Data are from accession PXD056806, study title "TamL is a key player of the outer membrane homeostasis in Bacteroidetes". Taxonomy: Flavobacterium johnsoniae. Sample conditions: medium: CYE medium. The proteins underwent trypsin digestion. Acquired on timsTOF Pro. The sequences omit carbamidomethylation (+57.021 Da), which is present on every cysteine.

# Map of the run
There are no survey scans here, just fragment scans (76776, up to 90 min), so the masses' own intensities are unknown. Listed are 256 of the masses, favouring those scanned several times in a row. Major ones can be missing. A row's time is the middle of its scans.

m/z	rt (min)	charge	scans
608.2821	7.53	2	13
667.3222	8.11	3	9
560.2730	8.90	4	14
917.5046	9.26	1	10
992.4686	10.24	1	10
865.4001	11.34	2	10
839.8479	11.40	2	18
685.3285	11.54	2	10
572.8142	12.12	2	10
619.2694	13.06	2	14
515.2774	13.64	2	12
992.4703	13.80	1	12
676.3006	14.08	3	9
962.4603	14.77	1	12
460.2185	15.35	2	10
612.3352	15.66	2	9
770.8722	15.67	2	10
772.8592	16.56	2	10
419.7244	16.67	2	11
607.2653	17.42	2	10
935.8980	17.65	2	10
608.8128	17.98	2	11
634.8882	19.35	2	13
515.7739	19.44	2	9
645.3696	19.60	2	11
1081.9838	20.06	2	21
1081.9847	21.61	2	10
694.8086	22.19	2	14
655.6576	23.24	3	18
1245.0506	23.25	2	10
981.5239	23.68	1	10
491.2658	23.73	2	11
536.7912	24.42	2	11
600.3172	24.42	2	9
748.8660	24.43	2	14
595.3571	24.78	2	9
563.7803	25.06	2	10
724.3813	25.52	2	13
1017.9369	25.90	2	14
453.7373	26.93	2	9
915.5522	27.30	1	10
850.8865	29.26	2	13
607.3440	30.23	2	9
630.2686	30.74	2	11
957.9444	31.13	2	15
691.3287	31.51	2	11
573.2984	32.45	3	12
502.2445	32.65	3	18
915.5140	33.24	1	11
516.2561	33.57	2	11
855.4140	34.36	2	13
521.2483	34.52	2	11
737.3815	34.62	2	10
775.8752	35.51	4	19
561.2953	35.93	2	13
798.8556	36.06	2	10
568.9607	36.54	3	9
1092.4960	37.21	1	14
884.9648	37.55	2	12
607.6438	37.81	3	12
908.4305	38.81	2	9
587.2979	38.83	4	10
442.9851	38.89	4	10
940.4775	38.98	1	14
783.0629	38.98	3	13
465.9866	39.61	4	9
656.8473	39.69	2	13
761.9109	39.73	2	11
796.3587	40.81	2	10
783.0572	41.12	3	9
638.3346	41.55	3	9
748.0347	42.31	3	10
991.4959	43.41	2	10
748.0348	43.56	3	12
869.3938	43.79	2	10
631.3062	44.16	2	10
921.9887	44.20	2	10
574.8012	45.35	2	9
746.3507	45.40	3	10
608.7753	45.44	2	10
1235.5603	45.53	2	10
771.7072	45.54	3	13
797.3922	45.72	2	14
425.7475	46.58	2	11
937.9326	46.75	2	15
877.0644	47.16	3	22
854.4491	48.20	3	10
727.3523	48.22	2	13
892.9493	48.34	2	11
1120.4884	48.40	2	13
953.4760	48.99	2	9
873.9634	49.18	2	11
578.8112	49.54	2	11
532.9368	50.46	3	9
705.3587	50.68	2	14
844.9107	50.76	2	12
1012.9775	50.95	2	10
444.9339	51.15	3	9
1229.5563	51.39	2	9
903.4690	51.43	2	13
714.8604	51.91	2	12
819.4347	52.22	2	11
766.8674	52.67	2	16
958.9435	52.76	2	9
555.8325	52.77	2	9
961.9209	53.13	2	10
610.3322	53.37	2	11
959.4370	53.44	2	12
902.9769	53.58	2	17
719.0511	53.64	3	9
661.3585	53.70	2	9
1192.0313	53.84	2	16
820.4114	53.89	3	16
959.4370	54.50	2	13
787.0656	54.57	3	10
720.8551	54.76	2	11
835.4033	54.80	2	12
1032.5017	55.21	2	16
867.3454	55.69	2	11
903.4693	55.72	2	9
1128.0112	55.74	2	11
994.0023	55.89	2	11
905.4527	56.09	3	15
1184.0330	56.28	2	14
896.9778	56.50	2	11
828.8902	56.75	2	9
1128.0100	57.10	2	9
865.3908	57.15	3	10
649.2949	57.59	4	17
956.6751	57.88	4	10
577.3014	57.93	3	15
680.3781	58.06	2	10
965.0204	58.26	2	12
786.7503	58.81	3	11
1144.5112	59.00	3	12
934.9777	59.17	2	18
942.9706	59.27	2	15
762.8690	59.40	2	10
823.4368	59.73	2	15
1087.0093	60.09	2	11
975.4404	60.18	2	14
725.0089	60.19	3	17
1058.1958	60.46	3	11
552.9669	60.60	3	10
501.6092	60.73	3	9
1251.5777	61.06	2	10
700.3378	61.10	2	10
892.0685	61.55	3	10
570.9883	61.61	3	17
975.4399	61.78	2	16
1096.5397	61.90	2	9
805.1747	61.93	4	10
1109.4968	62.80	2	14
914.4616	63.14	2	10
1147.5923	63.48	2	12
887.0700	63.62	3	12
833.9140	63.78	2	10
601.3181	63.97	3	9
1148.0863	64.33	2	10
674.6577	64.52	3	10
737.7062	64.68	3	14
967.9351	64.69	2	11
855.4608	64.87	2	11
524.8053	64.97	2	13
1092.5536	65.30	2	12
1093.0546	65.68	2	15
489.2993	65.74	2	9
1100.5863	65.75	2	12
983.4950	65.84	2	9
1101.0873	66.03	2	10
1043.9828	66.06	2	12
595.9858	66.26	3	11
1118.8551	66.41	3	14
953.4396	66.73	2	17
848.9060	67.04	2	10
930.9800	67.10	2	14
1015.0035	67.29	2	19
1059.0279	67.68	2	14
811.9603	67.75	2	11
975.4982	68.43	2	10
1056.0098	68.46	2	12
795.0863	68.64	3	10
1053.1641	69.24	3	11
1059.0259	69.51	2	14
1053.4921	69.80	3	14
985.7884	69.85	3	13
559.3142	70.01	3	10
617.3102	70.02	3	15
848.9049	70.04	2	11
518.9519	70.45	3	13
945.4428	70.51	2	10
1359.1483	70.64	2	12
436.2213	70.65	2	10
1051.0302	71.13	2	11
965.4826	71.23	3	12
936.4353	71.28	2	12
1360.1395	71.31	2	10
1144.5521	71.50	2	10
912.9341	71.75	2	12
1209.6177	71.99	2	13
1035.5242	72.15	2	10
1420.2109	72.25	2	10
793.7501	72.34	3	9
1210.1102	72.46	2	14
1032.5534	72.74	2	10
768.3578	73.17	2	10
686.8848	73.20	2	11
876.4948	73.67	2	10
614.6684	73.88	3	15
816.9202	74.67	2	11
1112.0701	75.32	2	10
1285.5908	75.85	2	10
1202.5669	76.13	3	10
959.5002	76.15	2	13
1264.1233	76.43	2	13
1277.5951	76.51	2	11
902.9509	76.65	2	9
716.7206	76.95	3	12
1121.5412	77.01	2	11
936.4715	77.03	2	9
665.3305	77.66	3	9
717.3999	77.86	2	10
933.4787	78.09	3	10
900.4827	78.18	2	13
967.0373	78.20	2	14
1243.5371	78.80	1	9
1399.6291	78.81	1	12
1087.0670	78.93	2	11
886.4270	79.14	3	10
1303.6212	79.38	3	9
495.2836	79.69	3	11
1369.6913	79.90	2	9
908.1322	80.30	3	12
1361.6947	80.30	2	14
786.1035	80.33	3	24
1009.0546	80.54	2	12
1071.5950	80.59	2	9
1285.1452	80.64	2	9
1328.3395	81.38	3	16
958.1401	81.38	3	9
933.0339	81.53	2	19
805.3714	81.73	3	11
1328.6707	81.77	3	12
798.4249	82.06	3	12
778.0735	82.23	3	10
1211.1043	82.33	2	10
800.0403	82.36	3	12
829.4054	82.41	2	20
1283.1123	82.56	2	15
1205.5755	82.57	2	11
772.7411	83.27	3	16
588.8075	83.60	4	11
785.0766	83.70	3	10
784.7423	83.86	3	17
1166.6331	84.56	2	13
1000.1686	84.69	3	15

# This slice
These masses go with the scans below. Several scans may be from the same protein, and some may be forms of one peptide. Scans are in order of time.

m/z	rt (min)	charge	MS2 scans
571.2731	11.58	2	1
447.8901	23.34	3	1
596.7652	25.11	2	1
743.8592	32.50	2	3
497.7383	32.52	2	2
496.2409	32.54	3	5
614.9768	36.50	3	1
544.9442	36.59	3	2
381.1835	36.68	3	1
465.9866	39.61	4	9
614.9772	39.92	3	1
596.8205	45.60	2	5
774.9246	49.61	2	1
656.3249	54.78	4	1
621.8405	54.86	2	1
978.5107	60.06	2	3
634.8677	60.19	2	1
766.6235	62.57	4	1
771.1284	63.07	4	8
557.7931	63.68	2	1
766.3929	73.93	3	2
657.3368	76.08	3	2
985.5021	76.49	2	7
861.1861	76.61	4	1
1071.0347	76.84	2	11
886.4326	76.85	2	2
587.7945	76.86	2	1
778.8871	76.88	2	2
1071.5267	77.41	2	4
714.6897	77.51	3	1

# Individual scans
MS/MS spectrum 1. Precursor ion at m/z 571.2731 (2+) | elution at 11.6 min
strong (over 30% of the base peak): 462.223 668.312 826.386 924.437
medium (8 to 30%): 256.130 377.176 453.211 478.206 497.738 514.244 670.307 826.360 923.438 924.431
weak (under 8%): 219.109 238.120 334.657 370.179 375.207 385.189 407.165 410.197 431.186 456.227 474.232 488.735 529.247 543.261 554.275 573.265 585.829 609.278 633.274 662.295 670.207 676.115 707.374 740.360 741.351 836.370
Peak annotations:
377.176 → y3
514.244 → y4
668.312 → y6
334.657 → y6^2
370.179 → y7^2
826.386 → y8
923.438 → y9
462.223 → y9^2
497.738 → y10^2
219.109 → b2
474.232 → b5
453.211 → y9-H2O^2
488.735 → y10-H2O^2
385.189 → b4-H2O
456.227 → b5-H2O
238.120 → int. APS-H2O
256.130 → int. APS
407.165 → int. PGHD
Rank 1: FAPSAPGHDSR
Confidence: secure, 99%
Lower-ranked matches: none
From: OmpA/MotB domain protein (Fjoh_0697, A5FM39)

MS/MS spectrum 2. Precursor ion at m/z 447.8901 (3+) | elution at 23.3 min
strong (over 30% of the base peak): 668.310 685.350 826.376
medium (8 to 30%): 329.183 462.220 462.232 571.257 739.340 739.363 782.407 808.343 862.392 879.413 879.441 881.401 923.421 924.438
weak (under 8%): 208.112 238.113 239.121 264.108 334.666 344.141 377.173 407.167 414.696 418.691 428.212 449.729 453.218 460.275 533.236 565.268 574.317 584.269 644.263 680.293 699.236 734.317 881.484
Against scan 1, this peptide measures about 200.12 Da heavier. Recurring here: that scan's y3, y6, y8, y9 and y9^2.
Peak annotations:
377.173 → y3
571.257 → y5
668.310 → y6
739.340 → y7
826.376 → y8
923.421 → y9
462.220 → y9^2
584.269 → b12^2
453.218 → y9-H2O^2
407.167 → int. PGHD
Rank 1: VTFAPSAPGHDSR
Confidence: secure, 99%
Lower-ranked matches: none
From: OmpA/MotB domain protein (Fjoh_0697, A5FM39)

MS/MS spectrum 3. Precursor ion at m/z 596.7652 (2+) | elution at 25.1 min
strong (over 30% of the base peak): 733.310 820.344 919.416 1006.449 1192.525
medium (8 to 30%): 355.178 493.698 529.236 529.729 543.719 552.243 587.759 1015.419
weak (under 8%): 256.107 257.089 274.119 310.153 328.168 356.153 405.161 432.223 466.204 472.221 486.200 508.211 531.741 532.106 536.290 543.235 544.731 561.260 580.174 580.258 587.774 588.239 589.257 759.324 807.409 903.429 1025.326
Peak annotations:
405.161 → y4
561.260 → y5
733.310 → y7
820.344 → y8
919.416 → y9
1006.449 → y10
274.119 → b2
552.243 → b10^2
256.107 → b2-H2O
355.178 → b3-H2O
1015.419 → b9-NH3
508.211 → b9-NH3^2
543.235 → b10-H2O^2
543.719 → b10-NH3^2
587.759 → parent-H2O^2
1192.525 → parent
Rank 1: WSVSGDREDAA
Confidence: secure, 99%
Lower-ranked matches: none
From: OmpA/MotB domain protein (Fjoh_0697, A5FM39)

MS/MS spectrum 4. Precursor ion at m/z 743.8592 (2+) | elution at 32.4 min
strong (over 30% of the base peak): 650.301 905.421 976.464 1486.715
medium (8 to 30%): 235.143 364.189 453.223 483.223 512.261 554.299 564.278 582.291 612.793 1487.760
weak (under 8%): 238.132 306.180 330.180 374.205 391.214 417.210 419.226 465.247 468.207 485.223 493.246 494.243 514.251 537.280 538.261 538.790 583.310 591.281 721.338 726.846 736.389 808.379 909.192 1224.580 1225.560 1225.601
Peak annotations:
650.301 → y6
721.338 → y7
808.379 → y8
905.421 → y9
453.223 → y9^2
976.464 → y10
1224.580 → y12
612.793 → y12^2
364.189 → b3
582.291 → b5
1225.560 → b12
493.246 → b4-H2O
564.278 → b5-H2O
235.143 → a2
554.299 → a5
1486.715 → parent
Rank 1: YVTFAPSAPGHD(-18.01)SR
Confidence: uncertain, 60%
Lower-ranked matches: YVTFAPSAPGHDS(-18.01)R - outside chance, 25%
Same sequence; the site is what is uncertain.
From: OmpA/MotB domain protein (Fjoh_0697, A5FM39)

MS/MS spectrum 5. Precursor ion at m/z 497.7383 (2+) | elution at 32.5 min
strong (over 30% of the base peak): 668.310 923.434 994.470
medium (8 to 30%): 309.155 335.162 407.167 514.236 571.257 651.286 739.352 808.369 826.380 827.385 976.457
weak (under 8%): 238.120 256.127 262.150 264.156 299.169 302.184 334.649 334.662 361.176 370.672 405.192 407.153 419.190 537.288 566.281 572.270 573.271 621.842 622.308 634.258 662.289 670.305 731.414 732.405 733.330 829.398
Against scan 1, the neutral mass is about 147.07 Da lighter. The peaks in common include that scan's y4, y6, y6^2, y8 and y9.
Peak annotations:
262.150 → y2
514.236 → y4
571.257 → y5
668.310 → y6
334.662 → y6^2
739.352 → y7
826.380 → y8
923.434 → y9
256.127 → b3
733.330 → b8
651.286 → y6-NH3
361.176 → y7-H2O^2
808.369 → y8-H2O
238.120 → b3-H2O
309.155 → b4-H2O
994.470 → parent
407.167 → int. PGHD
Rank 1: APSAPGHDSR
Confidence: secure, 99%
Lower-ranked matches: none
From: OmpA/MotB domain protein (Fjoh_0697, A5FM39)

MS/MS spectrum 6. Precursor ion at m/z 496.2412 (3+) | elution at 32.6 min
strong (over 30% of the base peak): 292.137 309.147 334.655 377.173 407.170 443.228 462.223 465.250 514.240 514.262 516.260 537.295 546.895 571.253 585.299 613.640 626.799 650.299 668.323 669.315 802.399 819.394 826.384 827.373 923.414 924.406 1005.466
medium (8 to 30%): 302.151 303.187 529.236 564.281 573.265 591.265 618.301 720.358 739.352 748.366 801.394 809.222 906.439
Compared with scan 2, this peptide measures about 145.05 Da heavier. The peaks in common include scan 2's y3, y5, y6, y7, y8 and y9^2.
Peak annotations:
377.173 → y3
514.240 → y4
571.253 → y5
668.323 → y6
334.655 → y6^2
739.352 → y7
826.384 → y8
462.223 → y9^2
564.281 → b5
748.366 → b7
819.394 → b8
650.299 → y6-H2O
801.394 → b8-H2O
302.151 → int. T(-18.01)FA
407.170 → int. PGHD
Rank 1: YVT(-18.01)FAPSAPGHDSR
Confidence: probable, 85%
Lower-ranked matches: none
From: OmpA/MotB domain protein (Fjoh_0697, A5FM39)

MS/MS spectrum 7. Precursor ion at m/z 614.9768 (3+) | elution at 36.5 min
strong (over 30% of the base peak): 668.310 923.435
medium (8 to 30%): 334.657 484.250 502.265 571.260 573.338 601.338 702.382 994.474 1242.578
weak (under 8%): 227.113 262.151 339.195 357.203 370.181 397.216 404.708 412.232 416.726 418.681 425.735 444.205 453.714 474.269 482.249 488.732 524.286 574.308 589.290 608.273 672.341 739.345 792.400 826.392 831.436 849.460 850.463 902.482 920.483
Relative to scan 6, this peptide measures about 356.21 Da heavier. Recurring here: scan 6's y5, y6, y6^2, y7 and y8. Shifted by that mass: scan 6's b5 to 920.483 (b8 here).
Peak annotations:
262.151 → y2
571.260 → y5
668.310 → y6
334.657 → y6^2
739.345 → y7
370.181 → y7^2
826.392 → y8
923.435 → y9
994.474 → y10
1242.578 → y12
502.265 → b4
601.338 → b5
702.382 → b6
849.460 → b7
920.483 → b8
453.714 → y9-NH3^2
488.732 → y10-H2O^2
484.250 → b4-H2O
831.436 → b7-H2O
902.482 → b8-H2O
474.269 → a4
573.338 → a5
Rank 1: ID(-18.01)KYVTFAPSAPGHDSR
Confidence: probable, 85%
Lower-ranked matches: none
From: OmpA/MotB domain protein (Fjoh_0697, A5FM39)

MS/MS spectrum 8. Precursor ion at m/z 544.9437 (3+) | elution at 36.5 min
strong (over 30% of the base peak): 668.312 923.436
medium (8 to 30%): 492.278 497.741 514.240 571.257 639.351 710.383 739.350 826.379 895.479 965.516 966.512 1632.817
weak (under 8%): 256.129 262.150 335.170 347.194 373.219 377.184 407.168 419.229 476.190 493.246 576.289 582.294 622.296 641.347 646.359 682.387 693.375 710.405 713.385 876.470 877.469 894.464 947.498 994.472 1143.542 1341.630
Compared with scan 2, this peptide measures about 291.16 Da heavier. Shared peaks include that scan's y5, y6, y7, y8 and y9.
Peak annotations:
262.150 → y2
377.184 → y3
514.240 → y4
571.257 → y5
668.312 → y6
739.350 → y7
826.379 → y8
923.436 → y9
994.472 → y10
497.741 → y10^2
1341.630 → y13
492.278 → b4
639.351 → b5
710.383 → b6
894.464 → b8
965.516 → b9
373.219 → b3-H2O
876.470 → b8-H2O
947.498 → b9-H2O
1632.817 → parent
256.129 → int. APS
407.168 → int. PGHD
419.229 → int. VTFA
966.512 → b9 13C
Rank 1: KYVTFAPSAPGHDSR
Confidence: secure, 99%
Lower-ranked matches: none
From: OmpA/MotB domain protein (Fjoh_0697, A5FM39)

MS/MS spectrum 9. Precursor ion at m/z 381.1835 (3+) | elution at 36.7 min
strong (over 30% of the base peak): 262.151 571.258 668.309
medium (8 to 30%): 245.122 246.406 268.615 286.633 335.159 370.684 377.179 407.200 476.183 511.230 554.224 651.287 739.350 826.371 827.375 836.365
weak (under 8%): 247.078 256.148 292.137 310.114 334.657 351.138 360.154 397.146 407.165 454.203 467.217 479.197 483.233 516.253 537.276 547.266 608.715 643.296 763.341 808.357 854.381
The same neutral mass as scan 1, at another charge, but 25 min later. The peaks in common include scan 1's y3, y6, y6^2 and y8.
Peak annotations:
262.151 → y2
377.179 → y3
571.258 → y5
668.309 → y6
334.657 → y6^2
739.350 → y7
826.371 → y8
245.122 → y2-NH3
360.154 → y3-NH3
554.224 → y5-NH3
651.287 → y6-NH3
808.357 → y8-H2O
310.114 → int. GHD
397.146 → int. GHDS
407.165 → int. PGHD
547.266 → int. PSAPGH
Rank 1: FAPSAPGHDSR
Confidence: secure, 99%
Lower-ranked matches: none
From: OmpA/MotB domain protein (Fjoh_0697, A5FM39)

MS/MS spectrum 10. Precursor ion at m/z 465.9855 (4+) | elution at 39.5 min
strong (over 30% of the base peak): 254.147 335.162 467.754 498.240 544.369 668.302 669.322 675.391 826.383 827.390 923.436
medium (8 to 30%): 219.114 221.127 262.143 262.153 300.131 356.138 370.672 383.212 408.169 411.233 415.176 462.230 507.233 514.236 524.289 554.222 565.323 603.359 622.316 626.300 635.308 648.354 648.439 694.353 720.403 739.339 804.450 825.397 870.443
Relative to scan 7, the neutral mass is about 18.00 Da heavier. Shared peaks include scan 7's y2, y6, y7, y8 and y9. Moved by the same mass: that scan's b6 to 720.403.
Peak annotations:
262.153 → y2
514.236 → y4
668.302 → y6
739.339 → y7
826.383 → y8
923.436 → y9
720.403 → b6
554.222 → y5-NH3
Rank 1: IDKYVTFAPSAPGHDSR
Confidence: probable, 90%
Lower-ranked matches: none
From: OmpA/MotB domain protein (Fjoh_0697, A5FM39)

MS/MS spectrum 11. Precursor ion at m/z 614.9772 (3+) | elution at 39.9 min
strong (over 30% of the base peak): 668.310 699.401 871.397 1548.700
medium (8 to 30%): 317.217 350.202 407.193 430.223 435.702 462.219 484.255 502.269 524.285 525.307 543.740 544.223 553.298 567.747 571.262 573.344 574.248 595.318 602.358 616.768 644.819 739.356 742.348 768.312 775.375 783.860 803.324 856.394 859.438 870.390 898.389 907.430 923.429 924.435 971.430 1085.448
Peak annotations:
571.262 → y5
668.310 → y6
739.356 → y7
923.429 → y9
462.219 → y9^2
502.269 → b4
484.255 → b4-H2O
Rank 1: ID(-18.01)KYVTFAPSAPGHDSR
Confidence: outside chance, 30%
Lower-ranked matches: IDKYVT(-18.01)FAPSAPGHDSR - outside chance, 5%
Same sequence; the site is what is uncertain.
From: OmpA/MotB domain protein (Fjoh_0697, A5FM39), if the peptide is right

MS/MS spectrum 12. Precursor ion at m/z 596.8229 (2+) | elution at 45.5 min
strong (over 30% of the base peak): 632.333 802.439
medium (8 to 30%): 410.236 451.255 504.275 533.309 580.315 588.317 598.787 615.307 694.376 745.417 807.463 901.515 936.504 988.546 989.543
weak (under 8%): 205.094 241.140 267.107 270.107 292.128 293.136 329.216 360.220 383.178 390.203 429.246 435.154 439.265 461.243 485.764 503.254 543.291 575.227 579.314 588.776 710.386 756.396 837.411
Peak annotations:
360.220 → y3
504.275 → y5
632.333 → y6
745.417 → y7
802.439 → y8
901.515 → y9
451.255 → y9^2
988.546 → y10
205.094 → b2
292.128 → b3
429.246 → y4-H2O
615.307 → y6-NH3
485.764 → y10-H2O^2
543.291 → b6-H2O
989.543 → y10 13C
Rank 1: GFSVGLQGSVNK
Confidence: secure, 99%
Lower-ranked matches: none
From: OmpA/MotB domain protein (Fjoh_0697, A5FM39)

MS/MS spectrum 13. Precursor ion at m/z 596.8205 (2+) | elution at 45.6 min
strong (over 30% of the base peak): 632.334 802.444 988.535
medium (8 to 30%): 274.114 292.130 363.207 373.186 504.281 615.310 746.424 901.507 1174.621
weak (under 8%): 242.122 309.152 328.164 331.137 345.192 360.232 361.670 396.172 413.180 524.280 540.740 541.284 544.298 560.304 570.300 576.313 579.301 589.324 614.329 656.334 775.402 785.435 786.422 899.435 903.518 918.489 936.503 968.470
Same precursor as scan 12 and at about the same time. Shared peaks include that scan's b3, y5, y6, y8, y9 and y10.
Peak annotations:
504.281 → y5
632.334 → y6
802.444 → y8
901.507 → y9
988.535 → y10
292.130 → b3
614.329 → y6-H2O
615.310 → y6-NH3
274.114 → b3-H2O
373.186 → b4-H2O
Rank 1: GFSVGLQGSVNK
Confidence: probable, 90%
Lower-ranked matches: none
From: OmpA/MotB domain protein (Fjoh_0697, A5FM39)

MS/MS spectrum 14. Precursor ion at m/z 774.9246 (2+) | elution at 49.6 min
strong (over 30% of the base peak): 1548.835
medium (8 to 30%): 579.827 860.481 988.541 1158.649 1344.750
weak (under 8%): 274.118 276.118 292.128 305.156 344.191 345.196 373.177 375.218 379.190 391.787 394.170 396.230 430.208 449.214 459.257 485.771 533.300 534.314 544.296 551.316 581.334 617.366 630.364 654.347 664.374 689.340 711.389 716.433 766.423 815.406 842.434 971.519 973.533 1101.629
Against scan 12, the neutral mass is about 356.20 Da heavier. Shared peaks include scan 12's b3. Moved by the same mass: that scan's y3 to 716.433 (y6 here), y5 to 860.481 (y8 here), y6 to 988.541 (y9 here), y7 to 1101.629 (y10 here), y8 to 1158.649 (y11 here).
Peak annotations:
375.218 → y3
617.366 → y5
716.433 → y6
860.481 → y8
988.541 → y9
1101.629 → y10
551.316 → y10^2
1158.649 → y11
579.827 → y11^2
1344.750 → y13
292.128 → b3
971.519 → y9-NH3
485.771 → y9-H2O^2
664.374 → y13-NH3^2
274.118 → b3-H2O
430.208 → b5-H2O
815.406 → b9-H2O
1548.835 → parent
Rank 1: GFSVGLQGSVNKIDK
Confidence: secure, 99%
Lower-ranked matches: none
From: OmpA/MotB domain protein (Fjoh_0697, A5FM39)

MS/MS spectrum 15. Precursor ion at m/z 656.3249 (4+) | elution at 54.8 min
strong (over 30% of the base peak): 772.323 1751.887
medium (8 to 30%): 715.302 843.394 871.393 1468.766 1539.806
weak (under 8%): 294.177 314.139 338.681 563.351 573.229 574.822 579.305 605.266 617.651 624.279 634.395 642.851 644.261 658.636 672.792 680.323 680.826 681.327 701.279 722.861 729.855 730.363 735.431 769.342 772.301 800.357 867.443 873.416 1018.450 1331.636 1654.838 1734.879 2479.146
Peak annotations:
294.177 → y2
563.351 → y5
634.395 → y6
735.431 → y7
642.851 → y11^2
1468.766 → y13
1539.806 → y14
1654.838 → y15
1751.887 → y16
617.651 → y17^3
573.229 → b5
644.261 → b6
715.302 → b7
772.323 → b8
871.393 → b9
1734.879 → y16-NH3
867.443 → y16-H2O^2
843.394 → a9
605.266 → int. PDAPSH
Rank 1: GDREDAAGVPDAPSHFQHTAGLVFK
Confidence: secure, 99%
Lower-ranked matches: none
From: OmpA/MotB domain protein (Fjoh_0697, A5FM39)

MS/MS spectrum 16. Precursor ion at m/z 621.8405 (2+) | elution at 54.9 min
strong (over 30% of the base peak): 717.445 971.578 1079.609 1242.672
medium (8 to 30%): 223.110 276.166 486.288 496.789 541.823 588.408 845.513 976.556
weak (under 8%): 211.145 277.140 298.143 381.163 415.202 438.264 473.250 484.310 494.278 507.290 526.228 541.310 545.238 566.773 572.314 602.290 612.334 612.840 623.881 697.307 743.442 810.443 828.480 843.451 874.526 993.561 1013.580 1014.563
Peak annotations:
588.408 → y5
717.445 → y6
845.513 → y7
496.789 → y8^2
1079.609 → y9
526.228 → b4
828.480 → y7-NH3
223.110 → a2
612.840 → parent-H2O^2
1242.672 → parent
484.310 → int. ELIK
Rank 1: YSFQELIKSK
Confidence: secure, 99%
Lower-ranked matches: none
From: OmpA/MotB domain protein (Fjoh_0697, A5FM39)

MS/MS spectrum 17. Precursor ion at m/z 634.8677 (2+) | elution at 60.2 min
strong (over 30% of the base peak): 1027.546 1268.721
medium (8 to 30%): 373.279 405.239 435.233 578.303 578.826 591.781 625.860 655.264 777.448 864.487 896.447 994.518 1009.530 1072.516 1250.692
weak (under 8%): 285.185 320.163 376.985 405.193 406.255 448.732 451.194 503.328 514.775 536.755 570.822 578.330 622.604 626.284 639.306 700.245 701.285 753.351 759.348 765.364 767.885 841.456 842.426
Peak annotations:
373.279 → y3
777.448 → y6
864.487 → y7
1027.546 → y8
578.330 → y9^2
896.447 → b7
448.732 → b7^2
1009.530 → b8
625.860 → parent-H2O^2
1268.721 → parent
Rank 1: IKYSFQELIK
Confidence: secure, 99%
Lower-ranked matches: none
From: OmpA/MotB domain protein (Fjoh_0697, A5FM39)

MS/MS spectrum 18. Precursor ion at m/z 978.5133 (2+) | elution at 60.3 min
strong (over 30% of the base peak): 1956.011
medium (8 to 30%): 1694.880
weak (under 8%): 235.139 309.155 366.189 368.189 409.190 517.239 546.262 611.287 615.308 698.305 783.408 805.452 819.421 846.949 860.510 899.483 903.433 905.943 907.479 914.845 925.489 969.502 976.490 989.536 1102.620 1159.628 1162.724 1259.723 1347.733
Peak annotations:
989.536 → y9
1102.620 → y10
1159.628 → y11
611.287 → b6
698.305 → b7
1694.880 → b17
969.502 → parent-H2O^2
1956.011 → parent
Rank 1: YVGSGFSVGLQGSVN(+0.98)KIDK
Confidence: uncertain, 40%
Lower-ranked matches: YVGSGFSVGLQ(+0.98)GSVNKIDK - outside chance, 35%
Same sequence; the site is what is uncertain.
From: OmpA/MotB domain protein (Fjoh_0697, A5FM39), if the peptide is right

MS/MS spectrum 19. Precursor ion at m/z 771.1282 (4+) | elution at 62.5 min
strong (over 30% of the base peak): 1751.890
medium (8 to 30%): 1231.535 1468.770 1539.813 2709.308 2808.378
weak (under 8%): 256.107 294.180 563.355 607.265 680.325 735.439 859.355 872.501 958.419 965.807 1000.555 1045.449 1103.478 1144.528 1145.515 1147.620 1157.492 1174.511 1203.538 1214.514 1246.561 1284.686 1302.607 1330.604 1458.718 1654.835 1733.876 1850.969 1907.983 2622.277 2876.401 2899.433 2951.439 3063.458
Against scan 15, this peptide measures about 459.21 Da heavier. Shared peaks include that scan's y2, y5, y7, y13, y14, y15 and y16. Moved by the same mass: scan 15's b6 to 1103.478 (b10 here), b7 to 1174.511 (b11 here), b8 to 1231.535 (b12 here), b9 to 1330.604 (b13 here).
Peak annotations:
294.180 → y2
563.355 → y5
735.439 → y7
872.501 → y8
1000.555 → y9
1147.620 → y10
1284.686 → y11
1468.770 → y13
1539.813 → y14
1654.835 → y15
1751.890 → y16
1850.969 → y17
1907.983 → y18
2622.277 → y25
2709.308 → y26
2808.378 → y27
965.807 → y28^3
1103.478 → b10
1174.511 → b11
1231.535 → b12
1330.604 → b13
1733.876 → y16-H2O
256.107 → b2-H2O
1157.492 → b11-NH3
1214.514 → b12-NH3
607.265 → b12-H2O^2
1203.538 → a12
1302.607 → a13
Rank 1: WSVSGDREDAAGVPDAPSHFQHTAGLVFK
Confidence: secure, 99%
Lower-ranked matches: none
From: OmpA/MotB domain protein (Fjoh_0697, A5FM39)

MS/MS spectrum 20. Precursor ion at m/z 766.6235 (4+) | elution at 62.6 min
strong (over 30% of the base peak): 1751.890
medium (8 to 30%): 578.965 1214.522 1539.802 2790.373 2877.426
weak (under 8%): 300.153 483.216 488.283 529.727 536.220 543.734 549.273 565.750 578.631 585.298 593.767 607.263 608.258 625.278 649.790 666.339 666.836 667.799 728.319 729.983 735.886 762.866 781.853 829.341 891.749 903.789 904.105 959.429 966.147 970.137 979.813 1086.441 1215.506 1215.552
Peak annotations:
1539.802 → y14
1751.890 → y16
2790.373 → y27
2877.426 → y28
607.263 → b12^2
1215.552 → b23^2
Rank 1: WSVS(-18.01)GDREDAAGVPDAPSHFQHTAGLVFK
Confidence: outside chance, 10%
Lower-ranked matches: WS(-18.01)VSGDREDAAGVPDAPSHFQHTAGLVFK - outside chance, 5%; WSVSGDRED(-18.01)AAGVPDAPSHFQHTAGLVFK - outside chance, 5%; WSVSGD(-18.01)REDAAGVPDAPSHFQHTAGLVFK - outside chance, 5%
Same sequence; the site is what is uncertain.
From: OmpA/MotB domain protein (Fjoh_0697, A5FM39), if the peptide is right

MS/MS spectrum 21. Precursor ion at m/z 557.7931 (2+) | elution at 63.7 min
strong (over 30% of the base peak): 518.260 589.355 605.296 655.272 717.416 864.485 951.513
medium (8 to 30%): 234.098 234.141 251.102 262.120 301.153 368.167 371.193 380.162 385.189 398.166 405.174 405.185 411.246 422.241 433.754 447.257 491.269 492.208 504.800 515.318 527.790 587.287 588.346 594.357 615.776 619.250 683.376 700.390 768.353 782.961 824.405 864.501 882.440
Compared with scan 16, this peptide measures about 128.09 Da lighter. Moved by the same mass: scan 16's y6 to 589.355 (y5 here), y7 to 717.416 (y6 here), y9 to 951.513 (y8 here).
Peak annotations:
234.141 → y2
589.355 → y5
717.416 → y6
864.485 → y7
951.513 → y8
251.102 → b2
398.166 → b3
655.272 → b5
768.353 → b6
700.390 → y6-NH3
380.162 → b3-H2O
371.193 → int. QEL
405.174 → int. FQE
492.208 → int. SFQE
518.260 → int. FQEL
Rank 1: YSFQELIKS
Confidence: secure, 99%
Lower-ranked matches: none
From: OmpA/MotB domain protein (Fjoh_0697, A5FM39)

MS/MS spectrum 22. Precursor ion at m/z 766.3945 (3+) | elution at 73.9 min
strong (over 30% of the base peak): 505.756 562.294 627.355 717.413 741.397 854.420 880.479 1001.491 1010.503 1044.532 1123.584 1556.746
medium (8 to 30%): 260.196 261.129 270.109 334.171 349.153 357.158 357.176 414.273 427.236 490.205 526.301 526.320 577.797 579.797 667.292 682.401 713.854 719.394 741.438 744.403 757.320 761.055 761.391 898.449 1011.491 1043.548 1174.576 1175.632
Peak annotations:
260.196 → y2
717.413 → y7
880.479 → y8
1043.548 → y9
1174.576 → y10
1556.746 → y14
427.236 → b4
526.301 → b5
627.355 → b6
741.397 → b7
1010.503 → b10
505.756 → b10^2
1123.584 → b11
562.294 → b11^2
414.273 → y4-H2O
270.109 → int. PGD
357.176 → int. GIDA
Rank 1: RGNVVTNPGDLMYYGIDATIK
Confidence: secure, 99%
Lower-ranked matches: none
From: OmpA/MotB domain protein (Fjoh_0697, A5FM39)

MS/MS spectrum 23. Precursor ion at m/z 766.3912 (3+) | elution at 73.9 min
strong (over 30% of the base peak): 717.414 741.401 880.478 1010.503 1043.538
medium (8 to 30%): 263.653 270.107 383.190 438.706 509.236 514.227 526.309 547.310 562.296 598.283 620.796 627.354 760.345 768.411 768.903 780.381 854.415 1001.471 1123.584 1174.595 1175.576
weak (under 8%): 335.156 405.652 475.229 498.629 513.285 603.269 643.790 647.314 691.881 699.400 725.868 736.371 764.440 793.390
The same precursor as scan 22 and at about the same time. Recurring here: that scan's b6, b7, b10, b11, b11^2, y7, y8 and y9.
Peak annotations:
547.310 → y5
717.414 → y7
880.478 → y8
1043.538 → y9
526.309 → b5
627.354 → b6
741.401 → b7
1010.503 → b10
1123.584 → b11
562.296 → b11^2
699.400 → y7-H2O
270.107 → int. PGD
383.190 → int. PGDL
Rank 1: RGNVVTNPGDLMYYGIDATIK
Confidence: probable, 90%
Lower-ranked matches: none
From: OmpA/MotB domain protein (Fjoh_0697, A5FM39)

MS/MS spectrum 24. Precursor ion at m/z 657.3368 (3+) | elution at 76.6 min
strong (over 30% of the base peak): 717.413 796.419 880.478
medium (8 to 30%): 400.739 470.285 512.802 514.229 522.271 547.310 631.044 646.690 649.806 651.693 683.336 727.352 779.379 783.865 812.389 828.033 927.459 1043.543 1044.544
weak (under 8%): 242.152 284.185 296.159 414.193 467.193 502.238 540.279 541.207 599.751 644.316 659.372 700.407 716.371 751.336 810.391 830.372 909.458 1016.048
Relative to scan 23, this peptide measures about 327.16 Da lighter. Recurring here: scan 23's y5, y7, y8 and y9. Shifted by that mass: scan 23's b10 to 683.336 (b7 here), b11 to 796.419 (b8 here).
Peak annotations:
547.310 → y5
717.413 → y7
880.478 → y8
1043.543 → y9
522.271 → y9^2
683.336 → b7
796.419 → b8
927.459 → b9
909.458 → b9-H2O
514.229 → int. PGDLM
Rank 1: VVTNPGDLMYYGIDATIK
Confidence: probable, 90%
Lower-ranked matches: none
From: OmpA/MotB domain protein (Fjoh_0697, A5FM39)

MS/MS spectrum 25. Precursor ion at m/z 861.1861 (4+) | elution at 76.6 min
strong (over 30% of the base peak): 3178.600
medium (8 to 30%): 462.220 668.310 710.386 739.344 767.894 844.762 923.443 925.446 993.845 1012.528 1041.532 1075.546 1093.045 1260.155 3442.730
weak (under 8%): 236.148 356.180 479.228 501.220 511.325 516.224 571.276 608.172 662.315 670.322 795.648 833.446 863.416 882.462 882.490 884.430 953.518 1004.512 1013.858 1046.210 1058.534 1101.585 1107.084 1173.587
Peak annotations:
668.310 → y6
739.344 → y7
923.443 → y9
462.220 → y9^2
571.276 → y11^2
1101.585 → y20^2
1173.587 → y22^2
3178.600 → y31
662.315 → y13-H2O^2
1093.045 → y20-NH3^2
1041.532 → b20-H2O^2
Rank 1: YVGSGFSVGLQGSVNKIDKYVTFAPSAPGHDSR picked at isotope +1
Confidence: uncertain, 45%
Lower-ranked matches: YVGSGFSVGLQ(+0.98)GSVNKIDKYVTFAPSAPGHDSR - outside chance, 10%
The extra dalton could be deamidation or an isotope peak.
From: OmpA/MotB domain protein (Fjoh_0697, A5FM39), if the peptide is right

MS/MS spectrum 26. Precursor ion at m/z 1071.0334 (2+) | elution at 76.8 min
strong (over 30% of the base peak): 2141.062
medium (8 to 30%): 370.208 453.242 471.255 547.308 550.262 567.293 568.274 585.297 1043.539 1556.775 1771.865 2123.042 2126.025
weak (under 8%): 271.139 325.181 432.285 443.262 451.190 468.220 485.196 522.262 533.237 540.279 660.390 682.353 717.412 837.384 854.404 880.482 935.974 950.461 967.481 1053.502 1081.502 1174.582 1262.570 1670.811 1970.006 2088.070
Relative to scan 23, the neutral mass is about 156.10 Da lighter. The peaks in common include scan 23's y5, y7, y8 and y9. Moved by the same mass: that scan's b5 to 370.208 (b4 here), b6 to 471.255 (b5 here), b7 to 585.297 (b6 here), b10 to 854.404 (b9 here), b11 to 967.481 (b10 here).
Peak annotations:
432.285 → y4
547.308 → y5
660.390 → y6
717.412 → y7
880.482 → y8
1043.539 → y9
1174.582 → y10
1556.775 → y14
1670.811 → y15
1771.865 → y16
935.974 → y17^2
1970.006 → y18
271.139 → b3
370.208 → b4
471.255 → b5
585.297 → b6
682.353 → b7
854.404 → b9
967.481 → b10
453.242 → b5-H2O
567.293 → b6-H2O
568.274 → b6-NH3
837.384 → b9-NH3
950.461 → b10-NH3
1081.502 → b11-NH3
443.262 → a5
2141.062 → parent
Rank 1: GNVVTNPGDLMYYGIDATIK
Confidence: secure, 99%
Lower-ranked matches: none
From: OmpA/MotB domain protein (Fjoh_0697, A5FM39)

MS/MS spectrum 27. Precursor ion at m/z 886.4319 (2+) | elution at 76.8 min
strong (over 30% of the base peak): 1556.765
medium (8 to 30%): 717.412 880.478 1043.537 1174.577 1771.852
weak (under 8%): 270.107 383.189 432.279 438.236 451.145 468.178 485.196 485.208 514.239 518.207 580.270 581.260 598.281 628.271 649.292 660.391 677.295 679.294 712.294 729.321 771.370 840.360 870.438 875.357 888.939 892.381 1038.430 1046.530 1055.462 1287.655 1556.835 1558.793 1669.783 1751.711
Against scan 24, this peptide measures about 198.14 Da lighter. The peaks in common include scan 24's y7, y8 and y9. Moved by the same mass: scan 24's b7 to 485.196 (b5 here), b8 to 598.281 (b6 here), b9 to 729.321 (b7 here).
Peak annotations:
432.279 → y4
660.391 → y6
717.412 → y7
880.478 → y8
1043.537 → y9
1174.577 → y10
1287.655 → y11
1556.765 → y14
485.196 → b5
598.281 → b6
729.321 → b7
892.381 → b8
1055.462 → b9
468.178 → b5-NH3
580.270 → b6-H2O
581.260 → b6-NH3
712.294 → b7-NH3
875.357 → b8-NH3
1038.430 → b9-NH3
1771.852 → parent
270.107 → int. PGD
383.189 → int. PGDL
677.295 → int. PGDLMY
Rank 1: TNPGDLMYYGIDATIK
Confidence: secure, 98%
Lower-ranked matches: none
From: OmpA/MotB domain protein (Fjoh_0697, A5FM39)

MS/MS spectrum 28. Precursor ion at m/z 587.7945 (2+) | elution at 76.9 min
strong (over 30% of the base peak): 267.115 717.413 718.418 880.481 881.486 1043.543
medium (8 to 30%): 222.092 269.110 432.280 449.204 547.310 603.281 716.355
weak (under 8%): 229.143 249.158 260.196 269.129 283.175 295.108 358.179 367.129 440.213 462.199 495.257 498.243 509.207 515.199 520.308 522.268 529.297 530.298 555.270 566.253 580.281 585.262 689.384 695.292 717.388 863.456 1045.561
Against scan 27, this peptide measures about 597.27 Da lighter. Recurring here: that scan's y4, y7, y8 and y9. Shifted by that mass: scan 27's b8 to 295.108 (b2 here).
Peak annotations:
260.196 → y2
432.280 → y4
547.310 → y5
717.413 → y7
880.481 → y8
1043.543 → y9
522.268 → y9^2
295.108 → b2
515.199 → b4
529.297 → y5-H2O
863.456 → y8-NH3
267.115 → a2
449.204 → int. YGID
Rank 1: MYYGIDATIK
Confidence: secure, 99%
Lower-ranked matches: none
From: OmpA/MotB domain protein (Fjoh_0697, A5FM39)

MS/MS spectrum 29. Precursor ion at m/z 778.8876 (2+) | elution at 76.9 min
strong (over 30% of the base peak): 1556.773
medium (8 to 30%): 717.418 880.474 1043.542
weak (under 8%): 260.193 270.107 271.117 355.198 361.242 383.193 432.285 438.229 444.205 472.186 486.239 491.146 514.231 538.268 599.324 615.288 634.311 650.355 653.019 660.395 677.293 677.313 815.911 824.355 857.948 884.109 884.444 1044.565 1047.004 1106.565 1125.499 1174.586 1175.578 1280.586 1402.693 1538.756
Against scan 27, this peptide measures about 215.09 Da lighter. Recurring here: scan 27's y4, y6, y7, y8, y9 and y10. Shifted by that mass: scan 27's b5 to 270.107 (b3 here), b6 to 383.193 (b4 here), b7 to 514.231 (b5 here), b8 to 677.293 (b6 here).
Peak annotations:
260.193 → y2
361.242 → y3
432.285 → y4
660.395 → y6
717.418 → y7
880.474 → y8
1043.542 → y9
1174.586 → y10
1402.693 → y12
270.107 → b3
383.193 → b4
514.231 → b5
677.293 → b6
1125.499 → b10
355.198 → a4
486.239 → a5
1556.773 → parent
Rank 1: PGDLMYYGIDATIK
Confidence: secure, 99%
Lower-ranked matches: none
From: OmpA/MotB domain protein (Fjoh_0697, A5FM39)

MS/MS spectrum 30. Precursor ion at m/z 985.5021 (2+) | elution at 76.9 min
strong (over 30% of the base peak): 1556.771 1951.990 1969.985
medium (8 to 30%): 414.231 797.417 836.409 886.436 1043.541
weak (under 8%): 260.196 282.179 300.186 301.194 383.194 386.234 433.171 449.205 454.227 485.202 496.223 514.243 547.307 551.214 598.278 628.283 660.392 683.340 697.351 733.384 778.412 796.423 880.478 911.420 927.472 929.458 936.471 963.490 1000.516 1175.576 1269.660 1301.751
Same neutral mass as scan 24, in a different charge state and at about the same time. Recurring here: scan 24's b7, b8, b9, y5, y8 and y9.
Peak annotations:
260.196 → y2
547.307 → y5
660.392 → y6
880.478 → y8
1043.541 → y9
1556.771 → y14
886.436 → y16^2
300.186 → b3
414.231 → b4
683.340 → b7
796.423 → b8
927.472 → b9
1269.660 → y11-H2O
282.179 → b3-H2O
778.412 → b8-H2O
1969.985 → parent
383.194 → int. PGDL
449.205 → int. YGID
Rank 1: VVTNPGDLMYYGIDATIK
Confidence: secure, 99%
Lower-ranked matches: none
From: OmpA/MotB domain protein (Fjoh_0697, A5FM39)

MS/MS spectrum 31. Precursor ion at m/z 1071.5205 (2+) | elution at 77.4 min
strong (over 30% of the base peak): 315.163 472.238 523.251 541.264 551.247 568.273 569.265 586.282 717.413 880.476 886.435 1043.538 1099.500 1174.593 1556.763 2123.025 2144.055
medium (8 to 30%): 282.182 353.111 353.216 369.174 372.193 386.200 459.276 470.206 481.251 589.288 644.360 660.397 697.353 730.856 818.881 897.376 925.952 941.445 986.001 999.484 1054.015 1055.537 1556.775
Compared with scan 26, the neutral mass is about 0.97 Da heavier. Shared peaks include scan 26's y6, y7, y8, y9, y10 and y14. Moved by the same mass: scan 26's b5 to 472.238, b6 to 586.282.
Peak annotations:
660.397 → y6
717.413 → y7
880.476 → y8
1043.538 → y9
1174.593 → y10
1556.763 → y14
886.435 → y16^2
472.238 → b5
586.282 → b6
1099.500 → b11
568.273 → b6-H2O
569.265 → b6-NH3
315.163 → int. VTN
Rank 1: GN(+0.98)VVTNPGDLMYYGIDATIK
Confidence: probable, 85%
Lower-ranked matches: none
From: OmpA/MotB domain protein (Fjoh_0697, A5FM39)

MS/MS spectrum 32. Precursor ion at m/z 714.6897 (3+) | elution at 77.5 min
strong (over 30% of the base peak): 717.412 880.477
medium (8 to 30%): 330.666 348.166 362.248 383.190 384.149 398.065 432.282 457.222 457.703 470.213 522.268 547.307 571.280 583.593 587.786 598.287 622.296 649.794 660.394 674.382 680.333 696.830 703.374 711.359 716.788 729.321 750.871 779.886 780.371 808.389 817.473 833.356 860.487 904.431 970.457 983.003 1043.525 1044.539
Peak annotations:
432.282 → y4
547.307 → y5
660.394 → y6
717.412 → y7
880.477 → y8
1043.525 → y9
522.268 → y9^2
587.786 → y10^2
383.190 → int. PGDL
384.149 → int. NPGD
Rank 1: GNVVTNPGDLMYYGIDATIK picked at isotope +1
Confidence: uncertain, 50%
Lower-ranked matches: GNVVTN(+0.98)PGDLMYYGIDATIK - outside chance, 20%; GN(+0.98)VVTNPGDLMYYGIDATIK - outside chance, 15%
From: OmpA/MotB domain protein (Fjoh_0697, A5FM39)

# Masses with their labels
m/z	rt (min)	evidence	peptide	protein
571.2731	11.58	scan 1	FAPSAPGHDSR	OmpA/MotB domain protein (A5FM39)
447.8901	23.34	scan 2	VTFAPSAPGHDSR	OmpA/MotB domain protein (A5FM39)
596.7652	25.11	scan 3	WSVSGDREDAA	OmpA/MotB domain protein (A5FM39)
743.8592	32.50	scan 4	YVTFAPSAPGHD(-18.01)SR (site uncertain)	OmpA/MotB domain protein (A5FM39)
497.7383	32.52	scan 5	APSAPGHDSR	OmpA/MotB domain protein (A5FM39)
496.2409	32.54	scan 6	YVT(-18.01)FAPSAPGHDSR	OmpA/MotB domain protein (A5FM39)
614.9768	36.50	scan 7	ID(-18.01)KYVTFAPSAPGHDSR	OmpA/MotB domain protein (A5FM39)
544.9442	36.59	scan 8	KYVTFAPSAPGHDSR	OmpA/MotB domain protein (A5FM39)
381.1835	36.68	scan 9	FAPSAPGHDSR	OmpA/MotB domain protein (A5FM39)
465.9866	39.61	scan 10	IDKYVTFAPSAPGHDSR	OmpA/MotB domain protein (A5FM39)
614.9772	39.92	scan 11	ID(-18.01)KYVTFAPSAPGHDSR (only a guess)	OmpA/MotB domain protein (A5FM39), if the peptide is right
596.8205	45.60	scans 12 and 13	GFSVGLQGSVNK	OmpA/MotB domain protein (A5FM39)
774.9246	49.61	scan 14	GFSVGLQGSVNKIDK	OmpA/MotB domain protein (A5FM39)
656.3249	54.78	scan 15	GDREDAAGVPDAPSHFQHTAGLVFK	OmpA/MotB domain protein (A5FM39)
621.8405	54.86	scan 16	YSFQELIKSK	OmpA/MotB domain protein (A5FM39)
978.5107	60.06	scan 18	YVGSGFSVGLQGSVN(+0.98)KIDK (only a guess)	OmpA/MotB domain protein (A5FM39), if the peptide is right
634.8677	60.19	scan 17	IKYSFQELIK	OmpA/MotB domain protein (A5FM39)
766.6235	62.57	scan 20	WSVS(-18.01)GDREDAAGVPDAPSHFQHTAGLVFK (only a guess)	OmpA/MotB domain protein (A5FM39), if the peptide is right
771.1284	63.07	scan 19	WSVSGDREDAAGVPDAPSHFQHTAGLVFK	OmpA/MotB domain protein (A5FM39)
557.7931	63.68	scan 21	YSFQELIKS	OmpA/MotB domain protein (A5FM39)
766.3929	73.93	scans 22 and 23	RGNVVTNPGDLMYYGIDATIK	OmpA/MotB domain protein (A5FM39)
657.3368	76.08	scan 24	VVTNPGDLMYYGIDATIK	OmpA/MotB domain protein (A5FM39)
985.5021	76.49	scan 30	VVTNPGDLMYYGIDATIK	OmpA/MotB domain protein (A5FM39)
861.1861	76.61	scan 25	YVGSGFSVGLQGSVNKIDKYVTFAPSAPGHDSR picked at isotope +1 (only a guess)	OmpA/MotB domain protein (A5FM39), if the peptide is right
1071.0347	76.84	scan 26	GNVVTNPGDLMYYGIDATIK	OmpA/MotB domain protein (A5FM39)
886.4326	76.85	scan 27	TNPGDLMYYGIDATIK	OmpA/MotB domain protein (A5FM39)
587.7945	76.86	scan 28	MYYGIDATIK	OmpA/MotB domain protein (A5FM39)
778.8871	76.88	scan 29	PGDLMYYGIDATIK	OmpA/MotB domain protein (A5FM39)
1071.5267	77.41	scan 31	GN(+0.98)VVTNPGDLMYYGIDATIK	OmpA/MotB domain protein (A5FM39)
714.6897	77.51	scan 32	GNVVTNPGDLMYYGIDATIK picked at isotope +1 (modification uncertain)	OmpA/MotB domain protein (A5FM39)

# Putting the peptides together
- Scans 1, 2, 3, 4, 5, 6, 7, 8, 9, 10, 12, 13, 14, 15, 16, 17, 19, 21, 22, 23, 24, 26, 27, 28, 29, 30, 31 and 32: 20 peptides of OmpA/MotB domain protein (Fjoh_0697, A5FM39). These scans cover residues 82-140 and 187-215 of its 487 residues. Scans 11, 18, 20 and 25 may belong here too.